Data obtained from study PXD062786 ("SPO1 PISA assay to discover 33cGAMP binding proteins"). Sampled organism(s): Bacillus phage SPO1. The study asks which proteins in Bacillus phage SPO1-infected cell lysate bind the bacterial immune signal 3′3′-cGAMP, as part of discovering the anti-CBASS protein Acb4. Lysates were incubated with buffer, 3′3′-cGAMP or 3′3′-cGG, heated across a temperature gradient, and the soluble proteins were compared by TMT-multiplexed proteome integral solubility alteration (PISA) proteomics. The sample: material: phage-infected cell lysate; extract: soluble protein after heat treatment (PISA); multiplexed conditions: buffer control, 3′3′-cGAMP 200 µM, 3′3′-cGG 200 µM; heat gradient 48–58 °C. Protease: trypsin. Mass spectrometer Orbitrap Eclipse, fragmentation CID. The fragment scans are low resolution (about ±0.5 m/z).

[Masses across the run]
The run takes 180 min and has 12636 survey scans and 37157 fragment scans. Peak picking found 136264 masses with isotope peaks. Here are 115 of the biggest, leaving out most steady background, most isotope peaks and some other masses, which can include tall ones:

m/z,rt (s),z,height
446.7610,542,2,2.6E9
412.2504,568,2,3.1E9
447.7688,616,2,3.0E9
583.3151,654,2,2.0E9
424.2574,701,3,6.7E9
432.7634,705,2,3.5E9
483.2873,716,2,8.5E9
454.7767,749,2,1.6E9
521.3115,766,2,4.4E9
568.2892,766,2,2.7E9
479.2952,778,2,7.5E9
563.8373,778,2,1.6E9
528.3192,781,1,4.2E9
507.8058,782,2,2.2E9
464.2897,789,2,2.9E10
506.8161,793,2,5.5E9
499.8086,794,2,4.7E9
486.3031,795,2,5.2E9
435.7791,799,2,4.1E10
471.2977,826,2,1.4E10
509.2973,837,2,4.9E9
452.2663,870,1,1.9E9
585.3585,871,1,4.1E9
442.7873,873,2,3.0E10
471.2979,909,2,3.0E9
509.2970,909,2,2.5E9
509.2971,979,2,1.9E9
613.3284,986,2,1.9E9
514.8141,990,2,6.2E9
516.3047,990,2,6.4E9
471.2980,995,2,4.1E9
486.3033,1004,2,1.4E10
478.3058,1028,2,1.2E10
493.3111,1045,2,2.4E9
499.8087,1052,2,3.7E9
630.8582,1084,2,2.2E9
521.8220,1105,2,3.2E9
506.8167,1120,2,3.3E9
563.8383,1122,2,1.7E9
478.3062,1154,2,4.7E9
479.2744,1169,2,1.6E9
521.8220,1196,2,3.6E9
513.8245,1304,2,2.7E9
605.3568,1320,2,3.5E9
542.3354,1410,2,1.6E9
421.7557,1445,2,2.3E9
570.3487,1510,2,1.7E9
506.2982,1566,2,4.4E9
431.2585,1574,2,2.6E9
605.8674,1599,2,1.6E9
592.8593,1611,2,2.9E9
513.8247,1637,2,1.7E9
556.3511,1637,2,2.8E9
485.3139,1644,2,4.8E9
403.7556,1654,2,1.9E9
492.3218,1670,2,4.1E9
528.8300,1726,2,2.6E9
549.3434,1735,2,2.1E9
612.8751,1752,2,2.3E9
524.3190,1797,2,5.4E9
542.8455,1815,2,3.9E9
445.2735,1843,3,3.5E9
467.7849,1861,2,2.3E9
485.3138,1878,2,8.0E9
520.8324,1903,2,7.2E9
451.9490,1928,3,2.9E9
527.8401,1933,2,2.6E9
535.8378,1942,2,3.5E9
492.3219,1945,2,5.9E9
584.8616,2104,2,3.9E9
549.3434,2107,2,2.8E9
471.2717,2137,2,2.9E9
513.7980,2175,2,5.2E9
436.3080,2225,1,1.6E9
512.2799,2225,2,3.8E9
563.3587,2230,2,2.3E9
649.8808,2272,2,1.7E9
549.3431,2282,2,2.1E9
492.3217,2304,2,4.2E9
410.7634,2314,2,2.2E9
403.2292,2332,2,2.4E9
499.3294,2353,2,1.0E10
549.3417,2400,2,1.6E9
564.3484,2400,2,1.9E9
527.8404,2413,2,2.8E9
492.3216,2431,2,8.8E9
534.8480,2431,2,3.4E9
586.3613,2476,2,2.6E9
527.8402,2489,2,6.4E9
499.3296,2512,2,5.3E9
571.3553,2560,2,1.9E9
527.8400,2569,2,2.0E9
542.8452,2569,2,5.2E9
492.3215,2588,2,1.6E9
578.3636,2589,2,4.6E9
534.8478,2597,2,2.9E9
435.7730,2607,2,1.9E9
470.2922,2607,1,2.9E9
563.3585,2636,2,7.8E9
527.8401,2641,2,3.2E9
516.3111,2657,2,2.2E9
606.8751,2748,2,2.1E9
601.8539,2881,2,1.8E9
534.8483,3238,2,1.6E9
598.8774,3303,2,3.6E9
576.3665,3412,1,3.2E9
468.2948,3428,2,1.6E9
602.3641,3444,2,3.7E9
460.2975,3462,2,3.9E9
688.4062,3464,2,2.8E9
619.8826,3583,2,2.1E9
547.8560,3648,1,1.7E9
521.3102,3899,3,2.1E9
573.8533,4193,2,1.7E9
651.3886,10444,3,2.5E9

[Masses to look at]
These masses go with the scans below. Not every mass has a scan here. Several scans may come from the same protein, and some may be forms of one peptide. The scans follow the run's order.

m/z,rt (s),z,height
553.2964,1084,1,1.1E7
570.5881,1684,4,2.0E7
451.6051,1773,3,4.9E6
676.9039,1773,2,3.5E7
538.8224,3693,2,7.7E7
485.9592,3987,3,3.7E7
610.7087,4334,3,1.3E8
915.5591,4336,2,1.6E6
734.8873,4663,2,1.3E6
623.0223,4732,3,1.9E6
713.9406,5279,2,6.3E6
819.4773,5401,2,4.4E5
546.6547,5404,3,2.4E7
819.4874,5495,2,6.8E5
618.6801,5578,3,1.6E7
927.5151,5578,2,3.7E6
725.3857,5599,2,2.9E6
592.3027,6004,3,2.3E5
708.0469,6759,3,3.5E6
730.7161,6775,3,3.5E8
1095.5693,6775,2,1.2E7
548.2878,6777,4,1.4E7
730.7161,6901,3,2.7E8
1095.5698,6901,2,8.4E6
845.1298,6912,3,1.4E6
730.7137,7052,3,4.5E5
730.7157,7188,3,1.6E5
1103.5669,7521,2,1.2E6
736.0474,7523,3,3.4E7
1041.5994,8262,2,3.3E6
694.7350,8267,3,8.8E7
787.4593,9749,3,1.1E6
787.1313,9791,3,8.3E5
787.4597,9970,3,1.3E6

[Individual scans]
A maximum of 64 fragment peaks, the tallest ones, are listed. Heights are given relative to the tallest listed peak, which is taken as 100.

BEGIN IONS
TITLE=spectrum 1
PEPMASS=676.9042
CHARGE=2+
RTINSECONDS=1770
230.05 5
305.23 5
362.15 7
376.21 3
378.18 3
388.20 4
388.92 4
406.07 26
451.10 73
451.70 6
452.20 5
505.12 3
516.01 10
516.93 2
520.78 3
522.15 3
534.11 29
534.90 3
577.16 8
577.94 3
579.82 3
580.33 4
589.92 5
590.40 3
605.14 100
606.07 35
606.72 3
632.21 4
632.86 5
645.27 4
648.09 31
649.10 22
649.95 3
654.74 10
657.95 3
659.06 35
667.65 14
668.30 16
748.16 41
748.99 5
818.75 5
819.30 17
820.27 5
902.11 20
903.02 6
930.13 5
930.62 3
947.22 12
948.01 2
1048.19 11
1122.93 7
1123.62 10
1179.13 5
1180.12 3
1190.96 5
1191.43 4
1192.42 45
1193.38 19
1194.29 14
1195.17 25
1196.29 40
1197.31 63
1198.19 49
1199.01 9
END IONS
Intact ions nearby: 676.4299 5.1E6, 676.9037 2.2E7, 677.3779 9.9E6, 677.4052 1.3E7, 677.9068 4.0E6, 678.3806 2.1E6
ID: [TMTpro]-TQAAPEK[TMTpro]
Certainty: 90%
Interpreted peaks:
- 378.18: a1
- 406.07: b1
- 451.10: y1
- 516.01: b2-H2O
- 516.93: b2-H2O iso1
- 534.11: b2
- 577.16: a3
- 605.14: b3
- 606.07: b3 iso1
- 667.65: precursor-H2O++
- 748.16: y4
- 748.99: y4 iso1
- 819.30: y5
- 820.27: y5 iso1
- 947.22: y6

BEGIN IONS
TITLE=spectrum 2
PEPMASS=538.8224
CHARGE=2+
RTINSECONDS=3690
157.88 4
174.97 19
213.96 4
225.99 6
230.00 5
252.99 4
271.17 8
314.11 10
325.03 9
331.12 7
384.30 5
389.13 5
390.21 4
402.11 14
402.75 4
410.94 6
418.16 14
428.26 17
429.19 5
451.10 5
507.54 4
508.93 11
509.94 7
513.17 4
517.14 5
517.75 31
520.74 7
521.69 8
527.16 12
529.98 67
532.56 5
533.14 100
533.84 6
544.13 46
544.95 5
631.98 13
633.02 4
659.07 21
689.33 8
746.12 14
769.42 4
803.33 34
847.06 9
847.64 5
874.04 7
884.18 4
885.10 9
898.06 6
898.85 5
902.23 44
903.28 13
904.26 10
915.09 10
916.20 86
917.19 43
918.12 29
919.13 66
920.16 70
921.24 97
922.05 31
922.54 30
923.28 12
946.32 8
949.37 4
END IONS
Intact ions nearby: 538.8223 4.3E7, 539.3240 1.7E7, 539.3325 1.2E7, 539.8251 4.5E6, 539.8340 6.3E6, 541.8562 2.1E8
ID: [TMTpro]-LDVNGVR
Certainty: 99%
Interpreted peaks:
- 157.88: y1-NH3
- 174.97: y1
- 314.11: y3-NH3
- 331.12: y3
- 418.16: b1
- 527.16: y5-NH3
- 529.98: precursor-H2O++
- 533.14: b2
- 544.13: y5
- 544.95: y5 iso1
- 659.07: y6
- 746.12: b4
- 803.33: b5
- 902.23: b6
- 903.28: b6 iso1

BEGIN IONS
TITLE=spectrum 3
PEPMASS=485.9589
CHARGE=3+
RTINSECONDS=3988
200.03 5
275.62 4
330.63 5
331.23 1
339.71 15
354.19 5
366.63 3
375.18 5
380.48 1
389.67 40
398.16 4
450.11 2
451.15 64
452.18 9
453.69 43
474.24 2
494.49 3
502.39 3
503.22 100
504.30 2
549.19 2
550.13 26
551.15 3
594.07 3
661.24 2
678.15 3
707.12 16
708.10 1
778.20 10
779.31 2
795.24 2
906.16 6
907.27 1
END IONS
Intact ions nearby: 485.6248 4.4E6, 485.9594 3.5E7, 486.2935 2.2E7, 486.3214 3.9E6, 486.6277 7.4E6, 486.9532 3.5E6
ID: [TMTpro]-SSDIAQVK[TMTpro]
Certainty: 99%
Interpreted peaks:
- 275.62: y2++
- 339.71: y3++
- 354.19: b4++
- 375.18: y4++
- 389.67: b5++
- 451.15: y1
- 452.18: y1 iso1
- 453.69: b6++
- 503.22: b7++
- 550.13: y2
- 551.15: y2 iso1
- 594.07: b3
- 661.24: y3-NH3
- 678.15: y3
- 707.12: b4
- 708.10: b4 iso1
- 778.20: b5
- 779.31: b5 iso1
- 906.16: b6
- 907.27: b6 iso1

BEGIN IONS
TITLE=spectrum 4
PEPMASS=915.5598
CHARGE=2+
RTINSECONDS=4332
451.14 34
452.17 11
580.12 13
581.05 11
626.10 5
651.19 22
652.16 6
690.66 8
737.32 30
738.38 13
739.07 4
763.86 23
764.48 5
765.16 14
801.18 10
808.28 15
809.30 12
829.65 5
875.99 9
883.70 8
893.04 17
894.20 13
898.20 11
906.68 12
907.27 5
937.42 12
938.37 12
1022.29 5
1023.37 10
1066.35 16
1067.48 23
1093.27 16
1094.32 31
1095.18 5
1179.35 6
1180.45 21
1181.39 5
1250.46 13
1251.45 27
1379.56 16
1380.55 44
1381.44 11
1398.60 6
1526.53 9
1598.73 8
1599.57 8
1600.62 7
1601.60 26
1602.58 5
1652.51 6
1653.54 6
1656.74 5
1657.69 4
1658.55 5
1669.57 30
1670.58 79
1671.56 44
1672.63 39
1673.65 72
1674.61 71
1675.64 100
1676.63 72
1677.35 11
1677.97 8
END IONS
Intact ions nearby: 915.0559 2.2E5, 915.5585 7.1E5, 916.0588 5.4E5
ID: [TMTpro]-K[TMTpro]AEELAEK[TMTpro]
Certainty: 99%
Interpreted peaks:
- 451.14: y1
- 452.17: y1 iso1
- 580.12: y2
- 651.19: y3
- 652.16: y3 iso1
- 737.32: b1
- 738.38: b1 iso1
- 808.28: b2
- 937.42: b3
- 1022.29: y6
- 1066.35: b4
- 1093.27: y7
- 1179.35: b5
- 1250.46: b6
- 1379.56: b7

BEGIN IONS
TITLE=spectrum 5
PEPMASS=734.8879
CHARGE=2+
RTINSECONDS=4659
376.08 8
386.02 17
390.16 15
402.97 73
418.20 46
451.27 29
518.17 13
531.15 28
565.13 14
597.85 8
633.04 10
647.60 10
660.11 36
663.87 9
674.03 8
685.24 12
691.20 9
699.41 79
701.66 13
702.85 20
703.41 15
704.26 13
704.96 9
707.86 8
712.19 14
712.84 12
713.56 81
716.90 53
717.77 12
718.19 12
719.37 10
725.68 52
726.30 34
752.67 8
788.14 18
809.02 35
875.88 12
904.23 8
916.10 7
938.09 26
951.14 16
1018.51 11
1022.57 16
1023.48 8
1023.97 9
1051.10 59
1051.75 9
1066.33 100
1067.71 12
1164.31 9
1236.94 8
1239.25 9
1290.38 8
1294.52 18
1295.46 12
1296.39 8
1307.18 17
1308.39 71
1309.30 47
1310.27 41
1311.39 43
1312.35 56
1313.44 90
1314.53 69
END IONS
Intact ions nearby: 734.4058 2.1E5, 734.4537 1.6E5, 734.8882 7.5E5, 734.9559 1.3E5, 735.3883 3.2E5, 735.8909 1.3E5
ID: [TMTpro]-ILEQYDNNR
Certainty: 99%
Interpreted peaks:
- 386.02: y3-NH3
- 390.16: a1
- 402.97: y3
- 418.20: b1
- 518.17: y4
- 531.15: b2
- 660.11: b3
- 725.68: precursor-H2O++
- 788.14: b4
- 809.02: y6
- 938.09: y7
- 951.14: b5
- 1051.10: y8
- 1066.33: b6
- 1294.52: b8
- 1295.46: b8 iso1

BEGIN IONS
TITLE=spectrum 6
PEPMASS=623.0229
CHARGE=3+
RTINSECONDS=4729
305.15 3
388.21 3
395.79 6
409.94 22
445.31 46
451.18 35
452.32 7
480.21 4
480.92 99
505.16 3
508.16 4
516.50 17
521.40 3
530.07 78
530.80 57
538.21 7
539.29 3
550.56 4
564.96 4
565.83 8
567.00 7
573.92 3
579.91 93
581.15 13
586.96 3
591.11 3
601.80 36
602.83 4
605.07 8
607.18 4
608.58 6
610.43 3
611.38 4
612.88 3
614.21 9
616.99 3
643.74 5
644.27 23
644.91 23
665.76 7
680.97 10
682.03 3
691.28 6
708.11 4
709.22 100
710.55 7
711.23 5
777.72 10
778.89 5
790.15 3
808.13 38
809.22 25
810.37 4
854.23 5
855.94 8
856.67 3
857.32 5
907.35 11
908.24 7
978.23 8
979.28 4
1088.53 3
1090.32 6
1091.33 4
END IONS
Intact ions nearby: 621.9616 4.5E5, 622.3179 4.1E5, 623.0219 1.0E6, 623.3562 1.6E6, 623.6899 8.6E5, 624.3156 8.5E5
ID: [TMTpro]-AFTGHAAVVEEK[TMTpro]
Certainty: 99%
Interpreted peaks:
- 409.94: b5++
- 445.31: b6++
- 451.18: y1
- 452.32: y1 iso1
- 480.92: b7++
- 516.50: y7-NH3++ or y7-H2O++
- 530.07: b8++
- 579.91: y2 or b9++
- 644.27: b10++
- 680.97: b4
- 682.03: b4 iso1
- 709.22: y3
- 808.13: y4
- 809.22: y4 iso1
- 907.35: y5
- 908.24: y5 iso1
- 978.23: y6
- 979.28: y6 iso1

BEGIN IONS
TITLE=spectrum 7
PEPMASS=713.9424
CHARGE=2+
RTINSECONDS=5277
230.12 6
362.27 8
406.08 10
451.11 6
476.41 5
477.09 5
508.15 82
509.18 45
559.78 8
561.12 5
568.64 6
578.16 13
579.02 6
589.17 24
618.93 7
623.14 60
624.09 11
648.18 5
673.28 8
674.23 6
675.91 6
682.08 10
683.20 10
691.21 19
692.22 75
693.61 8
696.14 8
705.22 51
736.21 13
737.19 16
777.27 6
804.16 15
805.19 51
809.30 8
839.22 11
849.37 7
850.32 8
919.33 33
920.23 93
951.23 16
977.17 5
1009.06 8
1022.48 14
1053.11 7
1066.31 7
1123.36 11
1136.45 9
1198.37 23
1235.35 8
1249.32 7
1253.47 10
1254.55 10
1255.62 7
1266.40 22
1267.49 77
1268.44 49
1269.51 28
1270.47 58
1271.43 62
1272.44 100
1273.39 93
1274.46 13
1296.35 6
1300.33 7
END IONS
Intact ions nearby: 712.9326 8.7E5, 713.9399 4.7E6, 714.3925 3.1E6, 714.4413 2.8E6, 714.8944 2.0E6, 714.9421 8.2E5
ID: [TMTpro]-TATIIDGK[TMTpro]
Certainty: 99%
Interpreted peaks:
- 406.08: b1
- 451.11: y1
- 477.09: b2
- 508.15: y2
- 561.12: b3-NH3
- 578.16: b3
- 579.02: b3 iso1
- 623.14: y3
- 624.09: y3 iso1
- 673.28: b4-H2O
- 691.21: b4
- 705.22: precursor-H2O++
- 736.21: y4
- 849.37: y5
- 919.33: b6

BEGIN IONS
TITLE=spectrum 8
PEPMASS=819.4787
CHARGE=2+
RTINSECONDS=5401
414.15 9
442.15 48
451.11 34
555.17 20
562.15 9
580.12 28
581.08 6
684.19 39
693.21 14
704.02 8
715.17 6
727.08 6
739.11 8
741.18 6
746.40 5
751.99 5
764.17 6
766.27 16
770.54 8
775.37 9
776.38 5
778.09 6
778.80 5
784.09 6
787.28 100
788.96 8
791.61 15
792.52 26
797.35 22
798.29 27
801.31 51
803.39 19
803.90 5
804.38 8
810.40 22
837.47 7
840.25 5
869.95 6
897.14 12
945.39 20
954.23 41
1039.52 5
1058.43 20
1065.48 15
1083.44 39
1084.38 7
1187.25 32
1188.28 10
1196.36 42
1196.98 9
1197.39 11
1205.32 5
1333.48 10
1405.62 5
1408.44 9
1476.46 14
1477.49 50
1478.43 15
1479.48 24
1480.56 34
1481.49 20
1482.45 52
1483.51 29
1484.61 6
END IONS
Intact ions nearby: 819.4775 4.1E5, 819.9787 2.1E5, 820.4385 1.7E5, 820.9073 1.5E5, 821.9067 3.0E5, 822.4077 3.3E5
ID: [TMTpro]-HIEGGFIEK[TMTpro]
Certainty: 99%
Interpreted peaks:
- 414.15: a1
- 442.15: b1
- 451.11: y1
- 555.17: b2
- 562.15: y2-H2O
- 580.12: y2
- 581.08: y2 iso1
- 684.19: b3
- 693.21: y3
- 741.18: b4
- 798.29: b5
- 810.40: precursor-H2O++
- 840.25: y4
- 945.39: b6
- 954.23: y6
- 1058.43: b7
- 1065.48: y7-H2O
- 1083.44: y7
- 1084.38: y7 iso1
- 1196.36: y8

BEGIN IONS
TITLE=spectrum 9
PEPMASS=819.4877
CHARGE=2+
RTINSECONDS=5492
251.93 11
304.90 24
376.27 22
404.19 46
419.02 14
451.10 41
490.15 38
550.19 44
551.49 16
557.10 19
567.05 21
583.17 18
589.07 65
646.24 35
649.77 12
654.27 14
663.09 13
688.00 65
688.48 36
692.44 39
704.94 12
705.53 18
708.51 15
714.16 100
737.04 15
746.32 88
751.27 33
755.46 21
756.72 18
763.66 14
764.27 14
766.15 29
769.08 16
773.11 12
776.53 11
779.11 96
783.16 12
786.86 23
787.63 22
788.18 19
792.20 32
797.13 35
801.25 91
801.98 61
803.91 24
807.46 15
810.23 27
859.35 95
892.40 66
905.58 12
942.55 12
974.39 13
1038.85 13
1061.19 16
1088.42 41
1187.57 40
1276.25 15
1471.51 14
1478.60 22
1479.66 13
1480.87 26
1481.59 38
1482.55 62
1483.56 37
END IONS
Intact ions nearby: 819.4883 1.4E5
ID: [TMTpro]-GQSSDLPVVK[TMTpro]
Certainty: 99%
Interpreted peaks:
- 451.10: y1
- 490.15: b2
- 550.19: y2
- 646.24: b4-H2O
- 746.32: y4
- 779.11: b5
- 810.23: precursor-H2O++
- 859.35: y5
- 892.40: b6
- 974.39: y6
- 1088.42: b8
- 1187.57: b9

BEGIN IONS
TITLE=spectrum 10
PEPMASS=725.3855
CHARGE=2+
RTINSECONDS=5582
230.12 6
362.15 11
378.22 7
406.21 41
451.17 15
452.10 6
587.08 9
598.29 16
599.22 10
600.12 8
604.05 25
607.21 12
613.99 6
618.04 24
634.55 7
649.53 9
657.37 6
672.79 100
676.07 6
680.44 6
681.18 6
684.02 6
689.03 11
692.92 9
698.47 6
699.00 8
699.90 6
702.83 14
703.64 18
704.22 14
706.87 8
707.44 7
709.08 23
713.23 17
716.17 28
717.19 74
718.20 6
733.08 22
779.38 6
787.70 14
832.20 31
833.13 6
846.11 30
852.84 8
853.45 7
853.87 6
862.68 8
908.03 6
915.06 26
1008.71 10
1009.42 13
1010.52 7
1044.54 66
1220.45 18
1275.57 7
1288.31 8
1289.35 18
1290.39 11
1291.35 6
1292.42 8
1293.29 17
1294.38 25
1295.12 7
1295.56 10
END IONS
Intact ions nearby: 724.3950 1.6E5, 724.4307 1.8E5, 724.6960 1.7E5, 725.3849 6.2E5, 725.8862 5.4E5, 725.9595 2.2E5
ID: [TMTpro]-TPDDIPAFNR
Certainty: 95%
Interpreted peaks:
- 378.22: a1
- 406.21: b1
- 587.08: y5-NH3
- 604.05: y5
- 618.04: b3
- 716.17: precursor-H2O++
- 717.19: y6
- 718.20: y6 iso1
- 733.08: b4
- 832.20: y7
- 833.13: y7 iso1
- 846.11: b5
- 1044.54: y9
- 1275.57: b9

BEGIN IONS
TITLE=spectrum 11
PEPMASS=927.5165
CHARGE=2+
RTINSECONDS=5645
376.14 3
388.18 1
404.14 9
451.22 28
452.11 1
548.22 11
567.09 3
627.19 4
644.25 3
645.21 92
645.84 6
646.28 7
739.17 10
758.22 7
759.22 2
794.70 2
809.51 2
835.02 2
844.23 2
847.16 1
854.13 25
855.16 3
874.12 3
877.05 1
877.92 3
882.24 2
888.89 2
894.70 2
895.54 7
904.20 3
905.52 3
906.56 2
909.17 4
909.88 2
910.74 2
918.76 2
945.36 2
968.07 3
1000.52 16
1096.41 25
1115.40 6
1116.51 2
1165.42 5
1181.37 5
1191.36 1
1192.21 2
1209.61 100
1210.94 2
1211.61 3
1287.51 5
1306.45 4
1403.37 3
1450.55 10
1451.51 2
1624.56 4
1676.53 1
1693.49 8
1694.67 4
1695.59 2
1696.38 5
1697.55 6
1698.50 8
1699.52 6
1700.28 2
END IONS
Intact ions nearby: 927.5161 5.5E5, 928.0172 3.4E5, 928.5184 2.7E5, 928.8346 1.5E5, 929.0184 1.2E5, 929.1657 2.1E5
ID: [TMTpro]-VYGDDGGQLPPK[TMTpro]
Certainty: 99%
Interpreted peaks:
- 376.14: a1
- 404.14: b1
- 451.22: y1
- 452.11: y1 iso1
- 548.22: y2
- 567.09: b2
- 627.19: y3-H2O
- 644.25: y10++
- 645.21: y3
- 739.17: b4
- 758.22: y4
- 759.22: y4 iso1
- 854.13: b5
- 855.16: b5 iso1
- 1000.52: y7
- 1096.41: b8
- 1115.40: y8
- 1116.51: y8 iso1
- 1181.37: a9
- 1209.61: b9
- 1287.51: y10
- 1306.45: b10
- 1403.37: b11
- 1450.55: y11
- 1451.51: y11 iso1

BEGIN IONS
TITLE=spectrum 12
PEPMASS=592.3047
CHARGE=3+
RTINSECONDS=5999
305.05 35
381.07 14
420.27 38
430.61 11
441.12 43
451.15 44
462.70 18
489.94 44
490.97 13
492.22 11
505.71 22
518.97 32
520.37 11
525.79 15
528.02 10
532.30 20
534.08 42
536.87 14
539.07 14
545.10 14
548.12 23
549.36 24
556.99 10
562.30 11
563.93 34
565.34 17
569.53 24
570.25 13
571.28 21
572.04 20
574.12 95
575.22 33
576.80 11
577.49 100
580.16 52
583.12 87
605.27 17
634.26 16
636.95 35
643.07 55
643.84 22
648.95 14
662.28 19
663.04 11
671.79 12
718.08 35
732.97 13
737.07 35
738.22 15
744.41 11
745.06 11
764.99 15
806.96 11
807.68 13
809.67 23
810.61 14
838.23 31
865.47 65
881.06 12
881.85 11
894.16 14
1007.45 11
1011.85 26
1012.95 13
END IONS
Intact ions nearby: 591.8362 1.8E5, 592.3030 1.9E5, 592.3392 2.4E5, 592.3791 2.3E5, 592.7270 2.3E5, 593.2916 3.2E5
ID: [TMTpro]-ATAGLYEQFGEER
Certainty: 90%
Interpreted peaks:
- 441.12: b6++
- 489.94: y4
- 490.97: y4 iso1
- 505.71: b7++
- 548.12: b3
- 569.53: b8++
- 605.27: b4 or y10-H2O++
- 634.26: b9-H2O++
- 636.95: y5
- 643.07: b9++
- 671.79: b10++
- 718.08: b5
- 764.99: y6
- 881.06: b6
- 894.16: y7

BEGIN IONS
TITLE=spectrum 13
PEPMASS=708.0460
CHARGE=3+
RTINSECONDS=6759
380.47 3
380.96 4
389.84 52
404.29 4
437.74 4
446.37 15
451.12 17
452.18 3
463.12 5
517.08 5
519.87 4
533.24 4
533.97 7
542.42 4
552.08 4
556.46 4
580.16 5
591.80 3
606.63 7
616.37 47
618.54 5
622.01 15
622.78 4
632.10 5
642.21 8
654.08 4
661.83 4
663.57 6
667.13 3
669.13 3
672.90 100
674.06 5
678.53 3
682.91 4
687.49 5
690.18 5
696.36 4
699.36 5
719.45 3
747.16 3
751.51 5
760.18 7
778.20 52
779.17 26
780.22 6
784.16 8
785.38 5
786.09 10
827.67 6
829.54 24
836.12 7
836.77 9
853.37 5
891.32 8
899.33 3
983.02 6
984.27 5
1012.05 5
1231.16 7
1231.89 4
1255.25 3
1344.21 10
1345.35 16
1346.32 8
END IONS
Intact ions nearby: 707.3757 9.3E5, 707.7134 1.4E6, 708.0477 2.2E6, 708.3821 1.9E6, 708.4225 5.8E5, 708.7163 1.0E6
ID: [TMTpro]-NTYEQSGFLPTEK[TMTpro]
Certainty: 98%
Interpreted peaks:
- 389.84: y4++
- 446.37: y5++
- 451.12: y1
- 452.18: y1 iso1
- 580.16: y2
- 591.80: y8++
- 616.37: b8++
- 672.90: b9++
- 778.20: y4
- 779.17: y4 iso1
- 784.16: a4
- 836.77: b12++
- 891.32: y5

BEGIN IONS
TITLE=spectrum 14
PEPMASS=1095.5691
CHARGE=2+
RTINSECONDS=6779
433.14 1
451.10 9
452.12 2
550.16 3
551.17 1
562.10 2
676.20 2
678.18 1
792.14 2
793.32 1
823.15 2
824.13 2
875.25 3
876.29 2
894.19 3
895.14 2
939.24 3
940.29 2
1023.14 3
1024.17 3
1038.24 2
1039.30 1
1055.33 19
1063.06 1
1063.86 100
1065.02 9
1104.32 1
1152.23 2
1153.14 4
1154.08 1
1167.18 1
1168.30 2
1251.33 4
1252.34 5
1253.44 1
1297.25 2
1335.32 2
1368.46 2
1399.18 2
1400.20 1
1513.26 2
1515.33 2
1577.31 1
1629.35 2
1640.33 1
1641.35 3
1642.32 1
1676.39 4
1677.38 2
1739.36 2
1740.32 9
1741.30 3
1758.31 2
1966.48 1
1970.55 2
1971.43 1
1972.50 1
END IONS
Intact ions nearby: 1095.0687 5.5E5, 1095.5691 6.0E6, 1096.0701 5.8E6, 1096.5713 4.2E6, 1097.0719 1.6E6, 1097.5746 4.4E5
ID: [TMTpro]-QENFAEEVM[Oxidation]NQVK[TMTpro]
Certainty: 99%
Interpreted peaks:
- 451.10: y1
- 452.12: y1 iso1
- 550.16: y2
- 551.17: y2 iso1
- 562.10: b2
- 678.18: y3
- 792.14: y4
- 793.32: y4 iso1
- 823.15: b4
- 894.19: b5
- 939.24: y5
- 1023.14: b6
- 1152.23: b7
- 1251.33: b8

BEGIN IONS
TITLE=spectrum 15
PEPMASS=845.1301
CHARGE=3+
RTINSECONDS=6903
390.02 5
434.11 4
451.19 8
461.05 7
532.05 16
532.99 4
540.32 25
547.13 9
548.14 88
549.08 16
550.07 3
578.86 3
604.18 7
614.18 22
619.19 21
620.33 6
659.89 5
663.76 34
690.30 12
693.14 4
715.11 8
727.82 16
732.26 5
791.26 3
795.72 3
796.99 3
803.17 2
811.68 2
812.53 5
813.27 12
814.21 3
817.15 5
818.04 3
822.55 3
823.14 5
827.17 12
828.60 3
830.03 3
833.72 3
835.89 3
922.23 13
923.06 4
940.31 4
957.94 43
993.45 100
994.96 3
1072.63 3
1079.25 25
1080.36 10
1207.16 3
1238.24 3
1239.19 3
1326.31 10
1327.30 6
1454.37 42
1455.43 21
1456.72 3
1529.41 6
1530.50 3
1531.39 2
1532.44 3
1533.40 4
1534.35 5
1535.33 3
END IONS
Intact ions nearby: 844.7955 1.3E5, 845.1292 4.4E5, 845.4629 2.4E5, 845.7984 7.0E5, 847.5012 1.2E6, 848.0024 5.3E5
ID: [TMTpro]-ELPAPQSEAVQPEYAAPK[TMTpro]
Certainty: 99%
Interpreted peaks:
- 451.19: y1
- 540.32: y7++
- 547.13: b2
- 548.14: y2
- 549.08: y2 iso1
- 604.18: y8++
- 614.18: b9++
- 619.19: y3
- 620.33: y3 iso1
- 663.76: b10++
- 690.30: y4
- 715.11: b4
- 727.82: b11++
- 922.23: b14++ or b6-H2O
- 940.31: b6
- 957.94: b15++
- 993.45: b16++
- 1079.25: y7
- 1080.36: y7 iso1
- 1326.31: b10
- 1327.30: b10 iso1
- 1454.37: b11
- 1455.43: b11 iso1

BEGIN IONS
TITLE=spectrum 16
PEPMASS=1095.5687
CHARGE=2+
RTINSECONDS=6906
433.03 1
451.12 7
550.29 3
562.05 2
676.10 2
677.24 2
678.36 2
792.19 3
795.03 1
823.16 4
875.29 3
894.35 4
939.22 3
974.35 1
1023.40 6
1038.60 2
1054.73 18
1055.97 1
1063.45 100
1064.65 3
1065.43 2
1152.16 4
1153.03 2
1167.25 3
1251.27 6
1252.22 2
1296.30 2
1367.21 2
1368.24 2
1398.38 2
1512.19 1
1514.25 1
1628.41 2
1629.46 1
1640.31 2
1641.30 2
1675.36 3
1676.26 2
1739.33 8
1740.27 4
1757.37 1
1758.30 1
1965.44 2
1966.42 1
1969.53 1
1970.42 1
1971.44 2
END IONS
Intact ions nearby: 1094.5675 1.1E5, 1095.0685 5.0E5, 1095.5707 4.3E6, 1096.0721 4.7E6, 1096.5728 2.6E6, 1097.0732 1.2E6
Same precursor as scan 14, but 2 min later. Shared peaks include scan 14's b5, b6, b7, b8, y1, y2, y4 and y5.
ID: [TMTpro]-QENFAEEVM[Oxidation]NQVK[TMTpro]
Certainty: 99%
Interpreted peaks:
- 451.12: y1
- 550.29: y2
- 562.05: b2
- 792.19: y4
- 823.16: b4
- 894.35: b5
- 939.22: y5
- 1023.40: b6
- 1152.16: b7
- 1153.03: b7 iso1
- 1167.25: y7
- 1251.27: b8
- 1252.22: b8 iso1
- 1398.38: b9
- 1640.31: b11
- 1641.30: b11 iso1

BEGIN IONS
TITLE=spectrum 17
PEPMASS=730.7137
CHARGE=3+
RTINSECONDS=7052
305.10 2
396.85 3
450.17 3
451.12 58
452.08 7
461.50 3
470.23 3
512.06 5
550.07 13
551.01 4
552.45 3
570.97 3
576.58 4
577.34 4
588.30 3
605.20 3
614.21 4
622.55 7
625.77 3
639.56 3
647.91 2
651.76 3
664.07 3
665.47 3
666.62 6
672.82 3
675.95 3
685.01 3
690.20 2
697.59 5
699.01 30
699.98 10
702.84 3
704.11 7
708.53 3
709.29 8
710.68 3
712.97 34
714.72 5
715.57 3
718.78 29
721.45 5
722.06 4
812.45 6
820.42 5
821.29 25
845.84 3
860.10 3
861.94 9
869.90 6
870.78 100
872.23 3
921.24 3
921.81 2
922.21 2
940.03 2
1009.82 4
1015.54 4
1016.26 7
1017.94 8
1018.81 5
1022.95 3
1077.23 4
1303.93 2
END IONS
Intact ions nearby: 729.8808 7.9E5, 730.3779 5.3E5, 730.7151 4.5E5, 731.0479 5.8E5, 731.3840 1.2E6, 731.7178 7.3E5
ID: [TMTpro]-QENFAEEVM[Oxidation]NQVK[TMTpro]
Certainty: 90%
Interpreted peaks:
- 451.12: y1
- 452.08: y1 iso1
- 550.07: y2
- 551.01: y2 iso1
- 821.29: b11++
- 870.78: b12++

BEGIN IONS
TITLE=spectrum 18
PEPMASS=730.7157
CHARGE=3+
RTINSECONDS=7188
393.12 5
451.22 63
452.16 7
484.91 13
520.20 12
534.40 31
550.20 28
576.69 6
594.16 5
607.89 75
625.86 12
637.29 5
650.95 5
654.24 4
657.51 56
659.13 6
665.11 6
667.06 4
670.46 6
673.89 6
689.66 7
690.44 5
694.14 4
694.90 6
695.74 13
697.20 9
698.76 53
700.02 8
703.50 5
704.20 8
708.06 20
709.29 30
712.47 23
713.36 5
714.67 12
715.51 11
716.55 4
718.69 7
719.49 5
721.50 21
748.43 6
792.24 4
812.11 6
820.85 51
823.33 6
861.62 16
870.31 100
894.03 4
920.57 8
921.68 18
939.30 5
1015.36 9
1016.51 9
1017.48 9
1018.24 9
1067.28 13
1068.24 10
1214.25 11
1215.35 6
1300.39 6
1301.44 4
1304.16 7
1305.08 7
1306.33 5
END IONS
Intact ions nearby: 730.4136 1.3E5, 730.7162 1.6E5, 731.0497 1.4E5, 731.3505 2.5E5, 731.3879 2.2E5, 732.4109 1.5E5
The same neutral mass as scan 14, in a different charge state, but 7 min later. The peaks in common include scan 14's b4, y1 and y2.
ID: [TMTpro]-QENFAEEVM[Oxidation]NQVK[TMTpro]
Certainty: 99%
Interpreted peaks:
- 451.22: y1
- 452.16: y1 iso1
- 520.20: y6++
- 534.40: a2
- 550.20: y2
- 700.02: b9++
- 820.85: b11++
- 823.33: b4
- 861.62: b12-H2O++
- 870.31: b12++

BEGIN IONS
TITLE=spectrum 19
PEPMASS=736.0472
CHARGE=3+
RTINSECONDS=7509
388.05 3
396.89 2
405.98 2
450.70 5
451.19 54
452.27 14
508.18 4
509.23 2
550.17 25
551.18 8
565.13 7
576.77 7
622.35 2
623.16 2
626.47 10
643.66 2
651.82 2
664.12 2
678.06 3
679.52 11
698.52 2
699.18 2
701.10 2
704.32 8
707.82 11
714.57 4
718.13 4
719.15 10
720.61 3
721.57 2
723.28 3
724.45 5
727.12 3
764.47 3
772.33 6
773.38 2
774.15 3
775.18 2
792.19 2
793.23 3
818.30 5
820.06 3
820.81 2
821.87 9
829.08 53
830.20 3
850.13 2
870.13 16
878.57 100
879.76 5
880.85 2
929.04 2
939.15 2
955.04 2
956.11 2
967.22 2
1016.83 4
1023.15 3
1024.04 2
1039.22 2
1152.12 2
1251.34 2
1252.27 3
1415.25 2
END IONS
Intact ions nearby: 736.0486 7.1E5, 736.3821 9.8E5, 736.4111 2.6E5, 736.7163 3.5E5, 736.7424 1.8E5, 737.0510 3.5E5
Against scan 18, the neutral mass is about 15.99 Da heavier. The peaks in common include scan 18's y1 and y2. Moved by the same mass, divided by the ion's charge: scan 18's b9++ to 707.82, b11++ to 829.08, b12++ to 878.57.
ID: [TMTpro]-QENFAEEVM[Dioxidation]NQVK[TMTpro]
Certainty: 90%
Interpreted peaks:
- 451.19: y1
- 452.27: y1 iso1
- 550.17: y2
- 551.18: y2 iso1
- 576.77: b7++
- 626.47: b8++
- 707.82: b9++
- 820.06: b11-H2O++
- 829.08: b11++
- 878.57: b12++

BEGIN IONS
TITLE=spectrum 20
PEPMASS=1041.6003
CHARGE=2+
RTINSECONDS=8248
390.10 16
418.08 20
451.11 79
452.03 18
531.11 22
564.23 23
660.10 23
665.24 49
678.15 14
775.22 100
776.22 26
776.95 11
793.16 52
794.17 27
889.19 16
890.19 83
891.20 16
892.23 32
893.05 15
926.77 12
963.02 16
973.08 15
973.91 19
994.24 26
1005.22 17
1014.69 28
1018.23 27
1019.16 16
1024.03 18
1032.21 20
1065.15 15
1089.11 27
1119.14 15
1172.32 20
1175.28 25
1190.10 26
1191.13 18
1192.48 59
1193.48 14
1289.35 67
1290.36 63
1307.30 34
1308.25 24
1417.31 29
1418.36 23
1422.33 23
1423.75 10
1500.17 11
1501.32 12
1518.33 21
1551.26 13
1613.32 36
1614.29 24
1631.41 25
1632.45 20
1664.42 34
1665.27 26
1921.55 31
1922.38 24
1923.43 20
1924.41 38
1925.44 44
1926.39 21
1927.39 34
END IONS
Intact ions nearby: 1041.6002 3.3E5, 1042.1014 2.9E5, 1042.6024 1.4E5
ID: [TMTpro]-ILEDDQTAVQTLK[TMTpro]
Certainty: 99%
Interpreted peaks:
- 390.10: a1
- 418.08: b1
- 451.11: y1
- 452.03: y1 iso1
- 531.11: b2
- 564.23: y2
- 660.10: b3
- 665.24: y3
- 775.22: b4
- 776.22: b4 iso1
- 793.16: y4
- 794.17: y4 iso1
- 890.19: b5
- 891.20: b5 iso1
- 892.23: y5
- 893.05: y5 iso1
- 1018.23: b6
- 1019.16: b6 iso1
- 1032.21: precursor-H2O++
- 1119.14: b7
- 1172.32: b8-H2O
- 1192.48: y8
- 1193.48: y8 iso1
- 1289.35: b9
- 1290.36: b9 iso1
- 1307.30: y9
- 1308.25: y9 iso1
- 1417.31: b10
- 1418.36: b10 iso1
- 1422.33: y10
- 1518.33: b11
- 1631.41: b12
- 1632.45: b12 iso1
- 1664.42: y12
- 1665.27: y12 iso1

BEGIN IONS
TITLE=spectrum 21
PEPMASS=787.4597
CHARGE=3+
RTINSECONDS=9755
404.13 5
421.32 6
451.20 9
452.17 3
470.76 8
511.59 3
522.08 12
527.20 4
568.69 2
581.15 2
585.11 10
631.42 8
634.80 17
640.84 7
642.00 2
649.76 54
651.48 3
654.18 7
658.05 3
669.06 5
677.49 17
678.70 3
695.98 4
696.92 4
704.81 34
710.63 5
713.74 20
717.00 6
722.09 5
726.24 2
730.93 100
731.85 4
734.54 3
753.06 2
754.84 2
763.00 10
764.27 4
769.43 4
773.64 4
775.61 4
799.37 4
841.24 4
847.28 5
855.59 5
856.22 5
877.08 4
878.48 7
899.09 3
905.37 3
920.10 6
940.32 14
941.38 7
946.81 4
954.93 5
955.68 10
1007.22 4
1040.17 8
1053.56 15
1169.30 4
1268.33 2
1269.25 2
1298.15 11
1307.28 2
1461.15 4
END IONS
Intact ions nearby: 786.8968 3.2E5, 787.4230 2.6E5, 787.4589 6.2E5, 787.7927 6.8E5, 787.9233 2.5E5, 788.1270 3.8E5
ID: [TMTpro]-VLNPIVIGNENEIQ[Deamidated]AK[TMTpro]
Certainty: 85%
Could also be: [TMTpro]-VLNPIVIGNEN[Deamidated]EIQAK[TMTpro] (10%)
The doubt is over which residue is modified.
Interpreted peaks (first sequence):
- 404.13: b1
- 451.20: y1
- 452.17: y1 iso1
- 470.76: b6++
- 522.08: y2
- 631.42: b3
- 651.48: y3
- 654.18: y9++
- 677.49: b10++
- 734.54: b11++
- 764.27: y4
- 855.59: b13++
- 920.10: b14++
- 940.32: b6
- 941.38: b6 iso1
- 955.68: b15++
- 1053.56: b7

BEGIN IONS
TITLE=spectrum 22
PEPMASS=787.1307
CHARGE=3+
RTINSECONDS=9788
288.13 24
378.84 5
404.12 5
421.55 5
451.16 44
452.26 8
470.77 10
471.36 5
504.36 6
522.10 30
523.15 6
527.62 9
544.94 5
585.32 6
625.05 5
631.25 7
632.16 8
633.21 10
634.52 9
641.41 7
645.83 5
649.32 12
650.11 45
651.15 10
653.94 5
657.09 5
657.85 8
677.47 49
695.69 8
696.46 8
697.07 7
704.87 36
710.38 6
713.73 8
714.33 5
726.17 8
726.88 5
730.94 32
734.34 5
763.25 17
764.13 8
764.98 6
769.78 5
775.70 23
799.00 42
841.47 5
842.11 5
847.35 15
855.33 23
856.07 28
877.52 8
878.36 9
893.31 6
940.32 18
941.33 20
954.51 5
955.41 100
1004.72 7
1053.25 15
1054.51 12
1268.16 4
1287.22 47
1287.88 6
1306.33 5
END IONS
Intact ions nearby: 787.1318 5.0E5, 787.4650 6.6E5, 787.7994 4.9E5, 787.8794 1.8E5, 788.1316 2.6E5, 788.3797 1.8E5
Relative to scan 21, the neutral mass is about 0.99 Da lighter. Shared peaks include that scan's b7, b10++, b11++, b13++, b15++, y1, y2 and y9++.
ID: [TMTpro]-VLNPIVIGNENEIQAK[TMTpro]
Certainty: 99%
Interpreted peaks:
- 404.12: b1
- 451.16: y1
- 452.26: y1 iso1
- 470.77: b6++
- 522.10: y2
- 523.15: y2 iso1
- 625.05: y8++
- 631.25: b3
- 632.16: y3-H2O
- 633.21: y3-NH3
- 650.11: y3
- 651.15: y3 iso1
- 653.94: y9++
- 677.47: b10++
- 734.34: b11++
- 763.25: y4
- 764.13: y4 iso1
- 799.00: b12++
- 841.47: b5
- 855.33: b13++
- 940.32: b6
- 955.41: b15++
- 1053.25: b7
- 1306.33: y9

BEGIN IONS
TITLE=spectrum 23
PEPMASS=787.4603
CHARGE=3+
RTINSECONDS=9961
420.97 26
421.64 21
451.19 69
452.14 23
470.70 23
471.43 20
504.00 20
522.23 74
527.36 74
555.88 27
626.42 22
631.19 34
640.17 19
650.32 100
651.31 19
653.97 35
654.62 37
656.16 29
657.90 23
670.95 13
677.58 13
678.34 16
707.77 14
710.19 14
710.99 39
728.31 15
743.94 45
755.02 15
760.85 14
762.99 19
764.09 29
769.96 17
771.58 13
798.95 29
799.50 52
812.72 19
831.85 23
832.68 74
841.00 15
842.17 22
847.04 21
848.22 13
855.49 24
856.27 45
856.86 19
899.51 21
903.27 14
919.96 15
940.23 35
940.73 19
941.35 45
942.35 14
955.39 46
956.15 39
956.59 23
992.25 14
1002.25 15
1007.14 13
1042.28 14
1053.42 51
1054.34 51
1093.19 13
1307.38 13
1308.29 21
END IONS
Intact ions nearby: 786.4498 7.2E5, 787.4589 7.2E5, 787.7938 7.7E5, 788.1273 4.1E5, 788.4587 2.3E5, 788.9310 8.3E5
Same precursor as scan 21, but 3 min later. A modification may sit on another residue here, which would move the fragments between the two sites. Recurring here: scan 21's b6, b7, b10++, b14++, b15++, y1, y2 and y9++.
ID: [TMTpro]-VLNPIVIGNEN[Deamidated]EIQAK[TMTpro]
Certainty: 50%
Could also be: [TMTpro]-VLNPIVIGN[Deamidated]ENEIQAK[TMTpro] (20%); [TMTpro]-VLNPIVIGNENEIQ[Deamidated]AK[TMTpro] (20%)
The doubt is over which residue is modified.
Interpreted peaks (first sequence):
- 451.19: y1
- 452.14: y1 iso1
- 522.23: y2
- 555.88: b8++
- 631.19: b3
- 650.32: y3
- 651.31: y3 iso1
- 654.62: y9++
- 677.58: b10++
- 710.99: y10++
- 728.31: b4
- 799.50: b12++
- 847.04: b13-H2O++
- 856.27: b13++
- 919.96: b14++
- 940.23: b6
- 955.39: b15++
- 1053.42: b7
- 1307.38: y9

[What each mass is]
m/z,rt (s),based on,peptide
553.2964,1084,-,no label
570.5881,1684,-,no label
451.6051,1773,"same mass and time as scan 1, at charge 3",[TMTpro]-TQAAPEK[TMTpro]
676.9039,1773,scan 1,[TMTpro]-TQAAPEK[TMTpro]
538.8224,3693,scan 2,[TMTpro]-LDVNGVR
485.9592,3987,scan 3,[TMTpro]-SSDIAQVK[TMTpro]
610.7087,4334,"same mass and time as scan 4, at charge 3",[TMTpro]-K[TMTpro]AEELAEK[TMTpro]
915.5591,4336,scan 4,[TMTpro]-K[TMTpro]AEELAEK[TMTpro]
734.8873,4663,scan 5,[TMTpro]-ILEQYDNNR
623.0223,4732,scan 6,[TMTpro]-AFTGHAAVVEEK[TMTpro]
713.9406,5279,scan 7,[TMTpro]-TATIIDGK[TMTpro]
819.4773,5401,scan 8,[TMTpro]-HIEGGFIEK[TMTpro]
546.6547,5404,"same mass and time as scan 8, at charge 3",[TMTpro]-HIEGGFIEK[TMTpro]
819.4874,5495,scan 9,[TMTpro]-GQSSDLPVVK[TMTpro]
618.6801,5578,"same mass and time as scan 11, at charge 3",[TMTpro]-VYGDDGGQLPPK[TMTpro]
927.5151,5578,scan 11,[TMTpro]-VYGDDGGQLPPK[TMTpro]
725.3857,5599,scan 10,[TMTpro]-TPDDIPAFNR
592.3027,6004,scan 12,[TMTpro]-ATAGLYEQFGEER
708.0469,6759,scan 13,[TMTpro]-NTYEQSGFLPTEK[TMTpro]
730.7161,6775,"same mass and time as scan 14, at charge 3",[TMTpro]-QENFAEEVM[Oxidation]NQVK[TMTpro]
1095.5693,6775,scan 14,[TMTpro]-QENFAEEVM[Oxidation]NQVK[TMTpro]
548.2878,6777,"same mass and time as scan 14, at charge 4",[TMTpro]-QENFAEEVM[Oxidation]NQVK[TMTpro]
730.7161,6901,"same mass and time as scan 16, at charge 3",[TMTpro]-QENFAEEVM[Oxidation]NQVK[TMTpro]
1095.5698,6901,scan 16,[TMTpro]-QENFAEEVM[Oxidation]NQVK[TMTpro]
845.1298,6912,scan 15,[TMTpro]-ELPAPQSEAVQPEYAAPK[TMTpro]
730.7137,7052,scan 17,[TMTpro]-QENFAEEVM[Oxidation]NQVK[TMTpro]
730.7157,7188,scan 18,[TMTpro]-QENFAEEVM[Oxidation]NQVK[TMTpro]
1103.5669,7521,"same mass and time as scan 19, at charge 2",[TMTpro]-QENFAEEVM[Dioxidation]NQVK[TMTpro]
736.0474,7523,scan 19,[TMTpro]-QENFAEEVM[Dioxidation]NQVK[TMTpro]
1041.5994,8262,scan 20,[TMTpro]-ILEDDQTAVQTLK[TMTpro]
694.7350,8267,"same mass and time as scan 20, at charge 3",[TMTpro]-ILEDDQTAVQTLK[TMTpro]
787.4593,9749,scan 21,[TMTpro]-VLNPIVIGNENEIQ[Deamidated]AK[TMTpro] (site uncertain)
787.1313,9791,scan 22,[TMTpro]-VLNPIVIGNENEIQAK[TMTpro]
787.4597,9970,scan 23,[TMTpro]-VLNPIVIGNEN[Deamidated]EIQAK[TMTpro] (site uncertain)